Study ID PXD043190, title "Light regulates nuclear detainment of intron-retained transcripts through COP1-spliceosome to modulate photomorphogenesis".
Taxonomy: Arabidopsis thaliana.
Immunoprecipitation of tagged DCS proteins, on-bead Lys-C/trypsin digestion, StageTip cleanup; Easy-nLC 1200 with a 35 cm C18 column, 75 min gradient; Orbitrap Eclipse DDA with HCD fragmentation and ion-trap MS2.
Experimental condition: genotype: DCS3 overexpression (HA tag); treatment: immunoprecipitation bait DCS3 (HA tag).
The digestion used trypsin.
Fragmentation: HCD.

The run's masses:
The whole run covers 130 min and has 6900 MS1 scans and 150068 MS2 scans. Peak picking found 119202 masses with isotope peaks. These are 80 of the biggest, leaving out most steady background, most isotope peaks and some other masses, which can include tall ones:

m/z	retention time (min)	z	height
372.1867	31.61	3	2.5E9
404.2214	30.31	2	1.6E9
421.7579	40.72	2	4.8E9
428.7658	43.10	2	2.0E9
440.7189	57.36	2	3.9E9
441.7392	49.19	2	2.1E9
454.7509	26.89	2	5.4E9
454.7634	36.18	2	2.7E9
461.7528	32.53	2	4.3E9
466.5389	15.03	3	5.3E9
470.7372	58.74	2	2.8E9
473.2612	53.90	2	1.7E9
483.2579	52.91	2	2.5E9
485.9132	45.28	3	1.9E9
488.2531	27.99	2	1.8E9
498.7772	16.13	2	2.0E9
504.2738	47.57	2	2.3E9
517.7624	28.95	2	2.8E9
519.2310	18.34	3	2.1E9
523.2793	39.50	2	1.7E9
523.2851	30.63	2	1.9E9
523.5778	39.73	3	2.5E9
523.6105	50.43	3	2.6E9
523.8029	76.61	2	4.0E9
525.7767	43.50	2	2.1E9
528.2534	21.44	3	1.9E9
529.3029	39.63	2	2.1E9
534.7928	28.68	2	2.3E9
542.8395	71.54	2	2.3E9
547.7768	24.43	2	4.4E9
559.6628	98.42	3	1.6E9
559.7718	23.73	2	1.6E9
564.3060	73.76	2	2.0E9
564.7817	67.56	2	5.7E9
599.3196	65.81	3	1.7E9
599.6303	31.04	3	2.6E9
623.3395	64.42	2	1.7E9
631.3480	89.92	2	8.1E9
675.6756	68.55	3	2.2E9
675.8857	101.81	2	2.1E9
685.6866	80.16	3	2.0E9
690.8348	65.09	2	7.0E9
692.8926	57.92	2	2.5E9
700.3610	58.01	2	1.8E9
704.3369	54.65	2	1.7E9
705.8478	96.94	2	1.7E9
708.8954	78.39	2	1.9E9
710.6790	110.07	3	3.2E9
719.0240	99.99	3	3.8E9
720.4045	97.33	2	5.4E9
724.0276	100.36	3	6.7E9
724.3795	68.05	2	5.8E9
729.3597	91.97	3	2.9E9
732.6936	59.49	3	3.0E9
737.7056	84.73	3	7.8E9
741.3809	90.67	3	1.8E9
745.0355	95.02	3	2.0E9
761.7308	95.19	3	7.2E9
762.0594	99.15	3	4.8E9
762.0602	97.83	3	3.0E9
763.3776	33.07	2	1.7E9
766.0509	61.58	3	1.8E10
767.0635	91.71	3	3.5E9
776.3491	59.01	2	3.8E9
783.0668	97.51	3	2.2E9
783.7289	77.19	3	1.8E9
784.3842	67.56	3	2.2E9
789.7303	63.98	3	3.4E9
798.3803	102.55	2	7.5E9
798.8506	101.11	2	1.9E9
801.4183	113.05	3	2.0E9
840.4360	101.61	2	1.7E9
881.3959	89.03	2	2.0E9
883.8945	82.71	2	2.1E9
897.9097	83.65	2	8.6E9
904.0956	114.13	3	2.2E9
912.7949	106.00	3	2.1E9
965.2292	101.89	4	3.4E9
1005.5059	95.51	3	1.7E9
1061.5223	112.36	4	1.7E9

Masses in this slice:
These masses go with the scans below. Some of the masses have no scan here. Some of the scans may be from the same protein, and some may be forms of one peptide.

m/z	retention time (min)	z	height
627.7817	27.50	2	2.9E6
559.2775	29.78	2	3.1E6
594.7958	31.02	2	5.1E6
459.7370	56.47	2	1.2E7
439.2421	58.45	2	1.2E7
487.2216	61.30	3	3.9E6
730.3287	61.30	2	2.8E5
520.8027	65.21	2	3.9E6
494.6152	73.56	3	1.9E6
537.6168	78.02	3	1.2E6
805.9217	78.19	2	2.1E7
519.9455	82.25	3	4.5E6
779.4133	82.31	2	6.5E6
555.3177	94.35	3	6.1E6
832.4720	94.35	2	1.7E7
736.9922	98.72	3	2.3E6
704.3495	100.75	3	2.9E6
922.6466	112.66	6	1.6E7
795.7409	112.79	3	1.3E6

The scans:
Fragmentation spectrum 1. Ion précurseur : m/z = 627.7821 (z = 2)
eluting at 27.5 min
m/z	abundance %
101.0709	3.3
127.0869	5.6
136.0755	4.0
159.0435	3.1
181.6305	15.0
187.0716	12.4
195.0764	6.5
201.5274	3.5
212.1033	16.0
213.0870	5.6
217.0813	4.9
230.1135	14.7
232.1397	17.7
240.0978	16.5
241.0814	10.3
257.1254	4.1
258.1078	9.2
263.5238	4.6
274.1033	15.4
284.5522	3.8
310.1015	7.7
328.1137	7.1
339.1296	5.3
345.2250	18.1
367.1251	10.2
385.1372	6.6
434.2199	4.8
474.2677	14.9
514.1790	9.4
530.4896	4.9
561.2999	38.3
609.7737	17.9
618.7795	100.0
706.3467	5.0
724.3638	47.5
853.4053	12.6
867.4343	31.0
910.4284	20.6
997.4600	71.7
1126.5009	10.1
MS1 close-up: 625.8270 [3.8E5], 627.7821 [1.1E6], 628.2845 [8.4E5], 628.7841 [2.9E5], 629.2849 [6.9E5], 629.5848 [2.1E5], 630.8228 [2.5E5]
Interpreted peaks:
ion	m/z
y(2)	232.1397
y(3)	345.2250
y(4)	474.2677
y(5)	561.2999
y(6)	724.3638
y(7)	853.4053
y(8)	910.4284
y(9)	997.4600
y(10)	1126.5009
b(2)	258.1078
y(6)-H2O	706.3467
b(2)-H2O	240.0978
b(2)-NH3	241.0814
b(3)-NH3	328.1137
b(4)-NH3	385.1372
b(5)-NH3	514.1790
a(1)	101.0709
a(2)	230.1135
parent-H2O 2+	618.7795
internal-GE	187.0716
internal-ES	217.0813
internal-ESG	274.1033
immonium Y	136.0755
Candidate: QESGEYSEIGR - 0.99
Source protein: UDP-glycosyltransferase 85A2 (UGT85A2, Q9ZWJ3)

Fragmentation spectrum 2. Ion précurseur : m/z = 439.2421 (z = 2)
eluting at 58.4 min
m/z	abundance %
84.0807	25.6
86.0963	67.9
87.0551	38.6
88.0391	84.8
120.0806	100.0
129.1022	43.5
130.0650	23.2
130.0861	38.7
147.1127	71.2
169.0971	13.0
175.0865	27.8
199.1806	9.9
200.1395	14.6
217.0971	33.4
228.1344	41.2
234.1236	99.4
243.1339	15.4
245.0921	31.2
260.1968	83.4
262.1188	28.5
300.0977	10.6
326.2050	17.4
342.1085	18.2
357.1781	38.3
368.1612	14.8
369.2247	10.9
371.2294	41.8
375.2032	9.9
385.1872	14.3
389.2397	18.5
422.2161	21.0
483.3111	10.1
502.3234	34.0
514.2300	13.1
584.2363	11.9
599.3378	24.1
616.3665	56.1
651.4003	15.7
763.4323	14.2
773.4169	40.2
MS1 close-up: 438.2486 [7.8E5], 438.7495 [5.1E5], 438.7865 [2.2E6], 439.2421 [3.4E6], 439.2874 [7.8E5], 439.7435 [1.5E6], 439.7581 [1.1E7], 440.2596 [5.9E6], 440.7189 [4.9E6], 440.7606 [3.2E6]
Interpreted peaks:
ion	m/z
y(1)	147.1127
y(2)	260.1968
y(3)	389.2397
y(4)	502.3234
y(5)	616.3665
y(6)	763.4323
b(2)	262.1188
y(1)-H2O	129.1022
y(1)-NH3	130.0861
y(3)-H2O	371.2294
y(5)-NH3	599.3378
b(2)-NH3	245.0921
a(1)	87.0551
a(2)	234.1236
internal-NL-CO	200.1395
internal-NL	228.1344
internal-LE	243.1339
internal-NLE	357.1781
internal-FNL	375.2032
immonium K-NH3	84.0807
immonium L/I	86.0963
immonium F	120.0806
Candidate: NFNLEIK - 0.99
Source protein: Serine/threonine-protein kinase STN8, chloroplastic (STN8, Q9LZV4)

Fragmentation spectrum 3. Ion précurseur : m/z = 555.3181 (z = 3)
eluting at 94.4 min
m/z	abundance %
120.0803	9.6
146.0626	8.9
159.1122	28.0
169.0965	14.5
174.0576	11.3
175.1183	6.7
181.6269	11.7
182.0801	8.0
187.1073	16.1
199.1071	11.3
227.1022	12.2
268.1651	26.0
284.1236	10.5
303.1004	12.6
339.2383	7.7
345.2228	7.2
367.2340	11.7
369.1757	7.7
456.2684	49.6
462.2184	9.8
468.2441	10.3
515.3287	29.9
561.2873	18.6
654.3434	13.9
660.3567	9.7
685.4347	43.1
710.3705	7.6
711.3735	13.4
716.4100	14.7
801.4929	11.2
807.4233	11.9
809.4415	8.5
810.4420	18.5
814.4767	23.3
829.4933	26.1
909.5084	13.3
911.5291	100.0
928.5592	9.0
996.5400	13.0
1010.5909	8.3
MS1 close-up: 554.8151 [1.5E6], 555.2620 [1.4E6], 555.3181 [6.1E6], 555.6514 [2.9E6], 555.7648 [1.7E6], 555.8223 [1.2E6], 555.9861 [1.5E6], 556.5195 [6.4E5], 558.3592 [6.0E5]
Interpreted peaks:
ion	m/z
y(1)	175.1183
y(3)	345.2228
y(5)	515.3287
y(7)	685.4347
y(8)	814.4767
y(9)	911.5291
y(9) 2+	456.2684
y(10)	1010.5909
b(2)	187.1073
b(7)	654.3434
b(2)-H2O	169.0965
b(4)-H2O	369.1757
a(2)	159.1122
internal-EP-CO	199.1071
internal-EP	227.1022
internal-PAV	268.1651
internal-PEG	284.1236
internal-PAVV	367.2340
Candidate: SVAEPAVVPEGLGLVAR - 0.99
Source protein: [Fructose-bisphosphate aldolase]-lysine N-methyltransferase, chloroplastic (LSMT-L, Q9XI84)

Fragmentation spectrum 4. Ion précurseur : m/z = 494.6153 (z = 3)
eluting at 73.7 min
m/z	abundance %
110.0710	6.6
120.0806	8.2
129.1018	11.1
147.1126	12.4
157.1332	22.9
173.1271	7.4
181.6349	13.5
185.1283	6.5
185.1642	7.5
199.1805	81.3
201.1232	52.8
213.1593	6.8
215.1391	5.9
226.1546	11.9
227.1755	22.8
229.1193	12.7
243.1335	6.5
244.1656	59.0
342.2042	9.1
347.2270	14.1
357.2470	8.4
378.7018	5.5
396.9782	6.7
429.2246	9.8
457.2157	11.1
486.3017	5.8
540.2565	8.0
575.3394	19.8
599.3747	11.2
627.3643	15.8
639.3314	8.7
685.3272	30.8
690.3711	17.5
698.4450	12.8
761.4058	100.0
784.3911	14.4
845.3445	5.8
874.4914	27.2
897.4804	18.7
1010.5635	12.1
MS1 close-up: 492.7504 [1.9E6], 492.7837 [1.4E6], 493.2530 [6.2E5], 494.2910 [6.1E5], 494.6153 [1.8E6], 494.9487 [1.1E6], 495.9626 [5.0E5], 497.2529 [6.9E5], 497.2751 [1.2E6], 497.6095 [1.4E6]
Interpreted peaks:
ion	m/z
y(1)	147.1126
y(2)	244.1656
y(3)	357.2470
y(5)	599.3747
y(6)	698.4450
y(11) 2+	627.3643
b(2)	229.1193
b(6)	685.3272
b(7)	784.3911
y(1)-H2O	129.1018
y(2)-H2O	226.1546
a(2)	201.1232
internal-VLE	342.2042
internal-GRNE	457.2157
Candidate: DIGRNEVVLEIPK - 0.99
Source protein: [Fructose-bisphosphate aldolase]-lysine N-methyltransferase, chloroplastic (LSMT-L, Q9XI84)

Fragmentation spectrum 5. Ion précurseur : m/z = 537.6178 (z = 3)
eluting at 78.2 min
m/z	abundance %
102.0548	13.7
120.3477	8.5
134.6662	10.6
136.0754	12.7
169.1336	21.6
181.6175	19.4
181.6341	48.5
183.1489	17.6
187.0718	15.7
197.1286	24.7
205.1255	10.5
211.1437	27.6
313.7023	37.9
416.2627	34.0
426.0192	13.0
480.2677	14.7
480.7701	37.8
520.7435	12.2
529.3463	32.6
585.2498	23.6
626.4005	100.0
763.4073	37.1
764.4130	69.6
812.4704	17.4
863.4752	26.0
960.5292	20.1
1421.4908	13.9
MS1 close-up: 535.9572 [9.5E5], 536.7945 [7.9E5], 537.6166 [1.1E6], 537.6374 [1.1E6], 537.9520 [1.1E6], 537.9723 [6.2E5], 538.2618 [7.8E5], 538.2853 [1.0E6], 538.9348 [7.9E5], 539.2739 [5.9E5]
Interpreted peaks:
ion	m/z
y(3)	416.2627
y(4)	529.3463
y(5)	626.4005
y(5) 2+	313.7023
y(7)	812.4704
b(6)	585.2498
immonium E	102.0548
Candidate: TPGVDDITGEPLIQR - 0.90
Source protein: Adenylate kinase 4 (ADK1, O82514)

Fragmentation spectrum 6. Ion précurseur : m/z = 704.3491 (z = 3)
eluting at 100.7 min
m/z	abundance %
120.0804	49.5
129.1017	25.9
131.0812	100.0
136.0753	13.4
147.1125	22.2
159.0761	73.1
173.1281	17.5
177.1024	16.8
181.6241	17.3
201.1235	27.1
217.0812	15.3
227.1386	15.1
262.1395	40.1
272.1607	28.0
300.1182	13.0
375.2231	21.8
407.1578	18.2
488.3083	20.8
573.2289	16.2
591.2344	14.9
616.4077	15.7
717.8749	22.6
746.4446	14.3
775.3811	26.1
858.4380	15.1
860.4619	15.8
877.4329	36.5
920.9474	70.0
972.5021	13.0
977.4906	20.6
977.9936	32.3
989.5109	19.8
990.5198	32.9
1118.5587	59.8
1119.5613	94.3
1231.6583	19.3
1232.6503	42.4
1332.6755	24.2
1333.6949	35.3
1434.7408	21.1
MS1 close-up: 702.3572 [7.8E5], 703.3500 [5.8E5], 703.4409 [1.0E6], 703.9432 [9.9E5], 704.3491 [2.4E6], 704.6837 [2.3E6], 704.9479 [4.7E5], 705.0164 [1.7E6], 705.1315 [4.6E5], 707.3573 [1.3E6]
Interpreted peaks:
ion	m/z
y(1)	147.1125
y(2)	262.1395
y(3)	375.2231
y(4)	488.3083
y(5)	616.4077
y(7)	860.4619
y(8)	989.5109
y(9)	1118.5587
y(10)	1231.6583
y(11)	1332.6755
b(2)	159.0761
b(3)	272.1607
y(1)-H2O	129.1017
y(8)-NH3	972.5021
a(2)	131.0812
internal-LS-CO	173.1281
internal-LS	201.1235
internal-DT	217.0812
internal-SGFD	407.1578
immonium F	120.0804
Candidate: SALSGFDTTIEEDEKLLDK - 0.99
Source protein: [Fructose-bisphosphate aldolase]-lysine N-methyltransferase, chloroplastic (LSMT-L, Q9XI84)

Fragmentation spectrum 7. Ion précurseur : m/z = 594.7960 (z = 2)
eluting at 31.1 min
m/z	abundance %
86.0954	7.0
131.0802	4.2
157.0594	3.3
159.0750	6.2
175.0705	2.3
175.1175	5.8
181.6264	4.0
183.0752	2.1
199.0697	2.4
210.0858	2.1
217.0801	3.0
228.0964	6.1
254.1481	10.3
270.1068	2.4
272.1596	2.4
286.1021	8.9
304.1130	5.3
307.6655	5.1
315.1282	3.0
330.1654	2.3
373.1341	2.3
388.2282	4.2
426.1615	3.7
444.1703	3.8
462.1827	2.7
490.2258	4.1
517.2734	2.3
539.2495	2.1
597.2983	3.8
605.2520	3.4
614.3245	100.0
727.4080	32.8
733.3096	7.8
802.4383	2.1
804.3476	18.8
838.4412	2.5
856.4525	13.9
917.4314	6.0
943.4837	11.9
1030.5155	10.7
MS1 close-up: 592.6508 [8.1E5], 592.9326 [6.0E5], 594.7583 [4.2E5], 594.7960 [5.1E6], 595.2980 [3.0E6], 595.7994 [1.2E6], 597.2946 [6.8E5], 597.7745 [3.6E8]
Interpreted peaks:
ion	m/z
y(1)	175.1175
y(3)	388.2282
y(4)	517.2734
y(5)	614.3245
y(5) 2+	307.6655
y(6)	727.4080
y(7)	856.4525
y(8)	943.4837
y(9)	1030.5155
b(2)	159.0750
b(5)	462.1827
y(5)-NH3	597.2983
y(7)-H2O	838.4412
b(3)-H2O	228.0964
b(4)-H2O	315.1282
b(5)-H2O	444.1703
a(2)	131.0802
internal-SS-H2O	157.0594
internal-SS	175.0705
internal-SE-H2O	199.0697
internal-SE	217.0801
internal-SSE-H2O	286.1021
internal-SSE	304.1130
internal-SEL	330.1654
immonium L/I	86.0954
Candidate: ASSSELPENVR - 0.99
Source protein: [Fructose-bisphosphate aldolase]-lysine N-methyltransferase, chloroplastic (LSMT-L, Q9XI84)

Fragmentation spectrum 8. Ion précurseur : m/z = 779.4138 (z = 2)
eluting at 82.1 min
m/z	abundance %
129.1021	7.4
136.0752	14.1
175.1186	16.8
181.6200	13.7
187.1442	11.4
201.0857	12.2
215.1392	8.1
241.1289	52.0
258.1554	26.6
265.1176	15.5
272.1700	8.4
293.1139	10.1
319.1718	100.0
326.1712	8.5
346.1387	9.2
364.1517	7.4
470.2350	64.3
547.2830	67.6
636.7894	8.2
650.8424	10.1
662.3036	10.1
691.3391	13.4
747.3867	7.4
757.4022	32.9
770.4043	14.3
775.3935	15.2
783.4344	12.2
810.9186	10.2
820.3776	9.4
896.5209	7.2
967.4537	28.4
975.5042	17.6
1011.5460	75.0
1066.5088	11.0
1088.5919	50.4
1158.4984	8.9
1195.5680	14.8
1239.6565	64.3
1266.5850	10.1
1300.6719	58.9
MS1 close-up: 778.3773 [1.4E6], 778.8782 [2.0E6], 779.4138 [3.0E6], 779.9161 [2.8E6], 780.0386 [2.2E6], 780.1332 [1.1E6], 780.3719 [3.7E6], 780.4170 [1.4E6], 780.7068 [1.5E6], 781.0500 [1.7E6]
Interpreted peaks:
ion	m/z
y(1)	175.1186
y(3)	319.1718
y(5)	547.2830
y(6)	662.3036
y(7)	775.3935
y(9)	975.5042
y(10)	1088.5919
y(12)	1300.6719
y(12) 2+	650.8424
b(2)	258.1554
b(4)	470.2350
b(7)	783.4344
b(8)	896.5209
b(9)	1011.5460
b(11)	1239.6565
b(2)-NH3	241.1289
parent-H2O 2+	770.4043
internal-PDL	326.1712
Candidate: TRPDLSILDLDSGR - 0.99
Source protein: Serine/threonine-protein kinase STN8, chloroplastic (STN8, Q9LZV4)

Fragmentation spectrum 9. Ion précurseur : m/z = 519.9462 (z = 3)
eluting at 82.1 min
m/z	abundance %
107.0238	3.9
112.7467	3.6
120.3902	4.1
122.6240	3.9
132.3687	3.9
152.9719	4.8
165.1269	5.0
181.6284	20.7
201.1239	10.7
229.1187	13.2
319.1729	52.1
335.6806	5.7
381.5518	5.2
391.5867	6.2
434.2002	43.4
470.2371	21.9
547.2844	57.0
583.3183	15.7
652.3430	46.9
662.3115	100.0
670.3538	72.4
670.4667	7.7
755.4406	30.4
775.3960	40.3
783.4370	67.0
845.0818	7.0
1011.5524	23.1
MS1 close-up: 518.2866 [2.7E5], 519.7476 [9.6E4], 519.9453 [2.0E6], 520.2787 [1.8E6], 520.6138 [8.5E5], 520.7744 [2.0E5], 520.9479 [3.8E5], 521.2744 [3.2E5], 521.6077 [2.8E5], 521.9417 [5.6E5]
The same neutral mass as scan 8, in a different charge state and at about the same time. The peaks in common include scan 8's b(4), b(7), b(9), y(3), y(5), y(6) and y(7).
Interpreted peaks:
ion	m/z
y(3)	319.1729
y(4)	434.2002
y(5)	547.2844
y(6)	662.3115
y(7)	775.3960
b(4)	470.2371
b(5)	583.3183
b(6)	670.3538
b(6) 2+	335.6806
b(7)	783.4370
b(9)	1011.5524
b(6)-H2O	652.3430
a(7)	755.4406
internal-LS	201.1239
internal-DL	229.1187
Candidate: TRPDLSILDLDSGR - 0.99
Source protein: Serine/threonine-protein kinase STN8, chloroplastic (STN8, Q9LZV4)

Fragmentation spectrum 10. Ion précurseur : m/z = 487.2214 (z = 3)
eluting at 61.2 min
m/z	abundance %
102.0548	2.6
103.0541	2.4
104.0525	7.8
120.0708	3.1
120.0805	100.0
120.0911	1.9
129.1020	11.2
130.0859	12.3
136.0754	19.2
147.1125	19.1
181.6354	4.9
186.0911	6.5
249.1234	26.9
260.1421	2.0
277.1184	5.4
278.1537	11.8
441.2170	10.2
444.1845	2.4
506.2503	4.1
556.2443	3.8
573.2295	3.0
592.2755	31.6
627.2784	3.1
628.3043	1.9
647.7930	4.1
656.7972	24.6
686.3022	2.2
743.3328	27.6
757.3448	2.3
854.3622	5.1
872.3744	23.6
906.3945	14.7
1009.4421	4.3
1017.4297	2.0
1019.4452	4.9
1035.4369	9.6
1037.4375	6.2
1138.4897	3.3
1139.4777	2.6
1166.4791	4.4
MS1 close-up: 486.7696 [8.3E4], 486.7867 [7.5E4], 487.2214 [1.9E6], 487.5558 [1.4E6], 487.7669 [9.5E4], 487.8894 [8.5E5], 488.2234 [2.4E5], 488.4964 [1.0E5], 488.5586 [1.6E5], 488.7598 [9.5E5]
Interpreted peaks:
ion	m/z
y(1)	147.1125
y(2)	278.1537
y(3)	441.2170
y(4)	556.2443
y(5)	627.2784
y(8) 2+	506.2503
y(10) 2+	592.2755
y(11) 2+	656.7972
b(2)	277.1184
b(9)	1019.4452
y(1)-H2O	129.1020
y(1)-NH3	130.0859
y(2)-H2O	260.1421
y(11)-H2O 2+	647.7930
a(2)	249.1234
internal-GDRD	444.1845
immonium E	102.0548
immonium M	104.0525
immonium F	120.0805
immonium Y	136.0754
Candidate: FEGDRDLADYMK - 0.99
Source protein: Serine/threonine-protein kinase STN8, chloroplastic (STN8, Q9LZV4)

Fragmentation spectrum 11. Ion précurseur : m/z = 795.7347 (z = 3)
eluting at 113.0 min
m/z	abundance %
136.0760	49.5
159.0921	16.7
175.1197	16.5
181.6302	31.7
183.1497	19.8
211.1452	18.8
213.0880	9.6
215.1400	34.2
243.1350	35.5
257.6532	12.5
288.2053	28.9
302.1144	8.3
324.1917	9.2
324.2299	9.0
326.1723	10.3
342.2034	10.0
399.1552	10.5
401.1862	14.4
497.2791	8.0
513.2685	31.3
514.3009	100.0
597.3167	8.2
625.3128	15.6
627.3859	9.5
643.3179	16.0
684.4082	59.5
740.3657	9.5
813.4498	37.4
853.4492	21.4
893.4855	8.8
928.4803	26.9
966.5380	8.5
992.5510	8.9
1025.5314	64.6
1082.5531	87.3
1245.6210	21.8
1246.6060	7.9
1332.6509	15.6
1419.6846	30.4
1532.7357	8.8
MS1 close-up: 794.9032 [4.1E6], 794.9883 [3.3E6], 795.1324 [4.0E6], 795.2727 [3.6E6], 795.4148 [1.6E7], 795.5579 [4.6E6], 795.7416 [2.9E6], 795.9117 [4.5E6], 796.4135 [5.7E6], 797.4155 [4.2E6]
Interpreted peaks:
ion	m/z
y(1)	175.1197
y(2)	288.2053
y(4)	514.3009
y(4) 2+	257.6532
y(5)	627.3859
y(6)	684.4082
y(7)	813.4498
y(8)	928.4803
y(9)	1025.5314
y(9) 2+	513.2685
y(10)	1082.5531
y(11)	1245.6210
y(12)	1332.6509
y(13)	1419.6846
b(2)	243.1350
b(3)	342.2034
b(5)	643.3179
b(6)	740.3657
b(7)	853.4492
b(8)	966.5380
y(4)-NH3	497.2791
b(3)-H2O	324.1917
a(2)	215.1400
internal-PI-CO	183.1497
internal-PI	211.1452
internal-DP	213.0880
internal-WD	302.1144
internal-PII	324.2299
internal-DPI	326.1723
internal-GPDE	399.1552
internal-VWD	401.1862
immonium Y	136.0760
immonium W	159.0921
Candidate: ELVWDPIISSYGPDEGLPELR - 0.99
Source protein: Aromatic aminotransferase ISS1 (ISS1, Q9C969)

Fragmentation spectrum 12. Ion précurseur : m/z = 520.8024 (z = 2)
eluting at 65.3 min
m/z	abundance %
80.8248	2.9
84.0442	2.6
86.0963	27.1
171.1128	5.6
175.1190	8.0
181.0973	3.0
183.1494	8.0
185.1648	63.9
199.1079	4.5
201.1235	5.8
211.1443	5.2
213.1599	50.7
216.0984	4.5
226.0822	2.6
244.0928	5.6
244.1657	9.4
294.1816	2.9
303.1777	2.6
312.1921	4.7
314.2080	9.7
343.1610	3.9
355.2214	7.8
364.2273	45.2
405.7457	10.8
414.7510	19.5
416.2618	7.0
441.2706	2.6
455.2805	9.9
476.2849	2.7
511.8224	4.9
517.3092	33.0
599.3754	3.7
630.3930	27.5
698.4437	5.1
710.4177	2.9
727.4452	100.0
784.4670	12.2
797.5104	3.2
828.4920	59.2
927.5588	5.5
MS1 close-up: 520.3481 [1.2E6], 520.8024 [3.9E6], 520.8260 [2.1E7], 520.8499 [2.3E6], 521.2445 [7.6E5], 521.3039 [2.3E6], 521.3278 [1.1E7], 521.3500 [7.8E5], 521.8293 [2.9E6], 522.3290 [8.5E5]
Against scan 4, the neutral mass is about 441.23 Da lighter. The peaks in common include scan 4's y(2), y(5) and y(6). Shifted by that mass: scan 4's b(6) to 244.0928 (b(2) here), b(7) to 343.1610 (b(3) here).
Interpreted peaks:
ion	m/z
y(2)	244.1657
y(5)	599.3754
y(6)	698.4437
y(7)	797.5104
b(2)	244.0928
b(3)	343.1610
b(2)-H2O	226.0822
a(2)	216.0984
immonium E-H2O	84.0442
immonium L/I	86.0963
Candidate: NEVVLEIPK - 0.90
Source protein: [Fructose-bisphosphate aldolase]-lysine N-methyltransferase, chloroplastic (LSMT-L, Q9XI84)
Apparently also in the isolation window: LVTPLTLQR (2+), giving y(1) 175.1190, b(2) 213.1599, y(2) 303.1777, b(3) 314.2080, y(3) 416.2618, y(4) 517.3092, y(5) 630.3930, y(6) 727.4452, y(7) 828.4920, y(8) 927.5588

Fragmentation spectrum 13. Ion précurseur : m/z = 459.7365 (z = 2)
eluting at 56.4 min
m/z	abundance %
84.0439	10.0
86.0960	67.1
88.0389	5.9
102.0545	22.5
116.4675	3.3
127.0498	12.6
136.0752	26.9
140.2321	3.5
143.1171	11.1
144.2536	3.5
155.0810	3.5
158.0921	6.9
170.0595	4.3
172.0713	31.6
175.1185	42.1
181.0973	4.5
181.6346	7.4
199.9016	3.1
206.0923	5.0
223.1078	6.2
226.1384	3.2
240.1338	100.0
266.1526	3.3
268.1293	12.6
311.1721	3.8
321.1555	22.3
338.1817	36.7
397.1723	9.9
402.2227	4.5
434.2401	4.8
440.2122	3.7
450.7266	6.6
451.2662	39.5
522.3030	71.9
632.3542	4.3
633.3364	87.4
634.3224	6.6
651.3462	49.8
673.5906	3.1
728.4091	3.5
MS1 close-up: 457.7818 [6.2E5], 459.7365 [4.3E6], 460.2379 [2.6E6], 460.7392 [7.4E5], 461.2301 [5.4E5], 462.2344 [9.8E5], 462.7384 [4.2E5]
Interpreted peaks: no assignments
Candidate: none found

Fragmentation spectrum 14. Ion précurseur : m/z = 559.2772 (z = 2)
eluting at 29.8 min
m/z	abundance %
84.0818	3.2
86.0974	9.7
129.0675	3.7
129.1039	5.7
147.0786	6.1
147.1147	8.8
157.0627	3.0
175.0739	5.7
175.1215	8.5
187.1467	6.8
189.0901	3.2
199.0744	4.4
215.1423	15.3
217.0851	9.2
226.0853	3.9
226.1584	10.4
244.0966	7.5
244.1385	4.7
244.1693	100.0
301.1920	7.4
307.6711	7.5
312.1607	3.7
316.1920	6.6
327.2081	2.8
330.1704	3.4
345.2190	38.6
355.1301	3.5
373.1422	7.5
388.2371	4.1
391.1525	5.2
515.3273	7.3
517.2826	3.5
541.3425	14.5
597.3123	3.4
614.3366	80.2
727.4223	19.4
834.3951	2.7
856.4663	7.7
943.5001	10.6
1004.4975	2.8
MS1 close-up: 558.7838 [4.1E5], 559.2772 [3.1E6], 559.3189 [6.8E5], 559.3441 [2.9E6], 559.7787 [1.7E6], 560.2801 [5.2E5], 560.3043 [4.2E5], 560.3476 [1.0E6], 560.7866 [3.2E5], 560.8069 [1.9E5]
Compared with scan 7, the neutral mass is about 71.04 Da lighter. Recurring here: scan 7's y(1), y(3), y(4), y(5), y(5) 2+, y(6), y(7) and y(8). Shifted by that mass: scan 7's b(5) to 391.1525 (b(4) here).
Interpreted peaks:
ion	m/z
y(1)	175.1215
y(3)	388.2371
y(4)	517.2826
y(5)	614.3366
y(5) 2+	307.6711
y(6)	727.4223
y(7)	856.4663
y(8)	943.5001
b(2)	175.0739
b(4)	391.1525
y(5)-NH3	597.3123
b(2)-H2O	157.0627
b(3)-H2O	244.0966
b(4)-H2O	373.1422
a(2)	147.0786
internal-SE-CO	189.0901
internal-SE-H2O	199.0744
internal-SE	217.0851
internal-SEL-H2O	312.1607
internal-SEL	330.1704
immonium L/I	86.0974
Candidate: SSSELPENVR - 0.99
Source protein: [Fructose-bisphosphate aldolase]-lysine N-methyltransferase, chloroplastic (LSMT-L, Q9XI84)

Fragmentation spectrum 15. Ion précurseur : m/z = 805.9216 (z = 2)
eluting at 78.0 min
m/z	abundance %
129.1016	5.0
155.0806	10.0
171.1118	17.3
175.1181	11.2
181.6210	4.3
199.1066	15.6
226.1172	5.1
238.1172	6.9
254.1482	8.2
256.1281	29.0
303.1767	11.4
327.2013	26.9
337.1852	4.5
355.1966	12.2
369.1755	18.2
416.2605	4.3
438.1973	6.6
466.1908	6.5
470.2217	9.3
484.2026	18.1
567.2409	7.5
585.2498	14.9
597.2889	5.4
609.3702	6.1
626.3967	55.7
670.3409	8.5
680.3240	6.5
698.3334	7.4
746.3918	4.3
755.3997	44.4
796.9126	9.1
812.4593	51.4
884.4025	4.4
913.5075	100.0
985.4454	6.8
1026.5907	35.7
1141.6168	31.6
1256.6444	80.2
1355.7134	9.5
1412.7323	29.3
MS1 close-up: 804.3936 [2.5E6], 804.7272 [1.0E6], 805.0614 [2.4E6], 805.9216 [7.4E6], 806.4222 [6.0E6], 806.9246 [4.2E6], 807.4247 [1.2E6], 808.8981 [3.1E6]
The same neutral mass as scan 5, at another charge and at about the same time. Recurring here: that scan's b(6), y(3), y(5) and y(7).
Interpreted peaks:
ion	m/z
y(1)	175.1181
y(2)	303.1767
y(3)	416.2605
y(5)	626.3967
y(7)	812.4593
y(8)	913.5075
y(9)	1026.5907
y(10)	1141.6168
y(11)	1256.6444
y(12)	1355.7134
y(13)	1412.7323
y(14) 2+	755.3997
b(2)	199.1066
b(3)	256.1281
b(4)	355.1966
b(5)	470.2217
b(6)	585.2498
b(7)	698.3334
b(10)	985.4454
y(5)-NH3	609.3702
y(14)-H2O 2+	746.3918
b(3)-H2O	238.1172
b(4)-H2O	337.1852
b(6)-H2O	567.2409
b(7)-H2O	680.3240
a(2)	171.1118
a(4)	327.2013
a(7)	670.3409
parent-H2O 2+	796.9126
internal-PG	155.0806
internal-PGV	254.1482
internal-PGVD	369.1755
internal-PGVDD	484.2026
internal-PGVDDI	597.2889
Candidate: TPGVDDITGEPLIQR - 0.99
Source protein: Adenylate kinase 4 (ADK1, O82514)

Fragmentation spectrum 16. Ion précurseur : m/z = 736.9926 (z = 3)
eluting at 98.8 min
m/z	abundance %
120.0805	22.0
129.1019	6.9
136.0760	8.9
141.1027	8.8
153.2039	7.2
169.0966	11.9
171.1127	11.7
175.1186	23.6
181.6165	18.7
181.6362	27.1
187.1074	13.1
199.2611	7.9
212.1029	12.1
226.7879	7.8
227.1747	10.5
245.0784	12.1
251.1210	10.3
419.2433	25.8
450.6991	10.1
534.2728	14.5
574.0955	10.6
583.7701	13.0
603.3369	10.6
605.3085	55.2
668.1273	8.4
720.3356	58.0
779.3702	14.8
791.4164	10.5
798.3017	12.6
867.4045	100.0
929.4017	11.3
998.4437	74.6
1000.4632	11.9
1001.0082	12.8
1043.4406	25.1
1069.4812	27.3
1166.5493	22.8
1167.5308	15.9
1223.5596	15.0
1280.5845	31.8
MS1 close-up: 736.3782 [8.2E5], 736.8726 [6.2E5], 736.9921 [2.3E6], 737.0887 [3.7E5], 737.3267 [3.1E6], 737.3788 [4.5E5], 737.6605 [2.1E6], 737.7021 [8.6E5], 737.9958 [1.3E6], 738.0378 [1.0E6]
Interpreted peaks:
ion	m/z
y(1)	175.1186
y(3)	419.2433
y(4)	534.2728
y(5)	605.3085
y(6)	720.3356
y(7)	867.4045
y(8)	998.4437
y(9)	1069.4812
y(10)	1166.5493
y(10) 2+	583.7701
y(11)	1223.5596
y(12)	1280.5845
b(2)	245.0784
b(12)	929.4017
b(14)	1043.4406
b(11)-H2O	798.3017
internal-PA-CO	141.1027
internal-PA	169.0966
internal-GI	171.1127
internal-GGP	212.1029
immonium F	120.0805
Candidate: DETGAGGGGGGIGGPAMFDADIMR - 0.99
Source protein: At3g15680 (At3g15680, Q9LW11)

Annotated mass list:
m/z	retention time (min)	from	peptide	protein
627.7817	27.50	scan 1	QESGEYSEIGR	UGT85A2
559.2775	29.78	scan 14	SSSELPENVR	LSMT-L
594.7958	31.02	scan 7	ASSSELPENVR	LSMT-L
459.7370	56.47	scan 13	not assigned	-
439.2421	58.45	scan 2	NFNLEIK	STN8
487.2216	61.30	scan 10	FEGDRDLADYMK	STN8
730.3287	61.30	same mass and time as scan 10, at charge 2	FEGDRDLADYMK	STN8
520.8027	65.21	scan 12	NEVVLEIPK	LSMT-L
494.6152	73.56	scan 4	DIGRNEVVLEIPK	LSMT-L
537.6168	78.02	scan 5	TPGVDDITGEPLIQR	ADK1
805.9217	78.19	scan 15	TPGVDDITGEPLIQR	ADK1
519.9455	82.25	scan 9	TRPDLSILDLDSGR	STN8
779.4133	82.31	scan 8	TRPDLSILDLDSGR	STN8
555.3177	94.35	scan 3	SVAEPAVVPEGLGLVAR	LSMT-L
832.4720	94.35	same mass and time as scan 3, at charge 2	SVAEPAVVPEGLGLVAR	LSMT-L
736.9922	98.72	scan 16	DETGAGGGGGGIGGPAMFDADIMR	At3g15680 (Q9LW11)
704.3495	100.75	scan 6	SALSGFDTTIEEDEKLLDK	LSMT-L
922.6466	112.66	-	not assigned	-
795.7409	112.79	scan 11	ELVWDPIISSYGPDEGLPELR	ISS1

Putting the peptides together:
- Scans 2, 8, 9 and 10: 3 peptides of Serine/threonine-protein kinase STN8, chloroplastic (STN8, Q9LZV4). These scans cover residues 244-255, 412-418 and 433-446 of its 495 residues.
- Scans 3, 4, 6, 7, 12 and 14: 6 peptides of [Fructose-bisphosphate aldolase]-lysine N-methyltransferase, chloroplastic (LSMT-L, Q9XI84). These scans cover residues 40-50, 66-82, 84-96 and 400-418 of its 482 residues.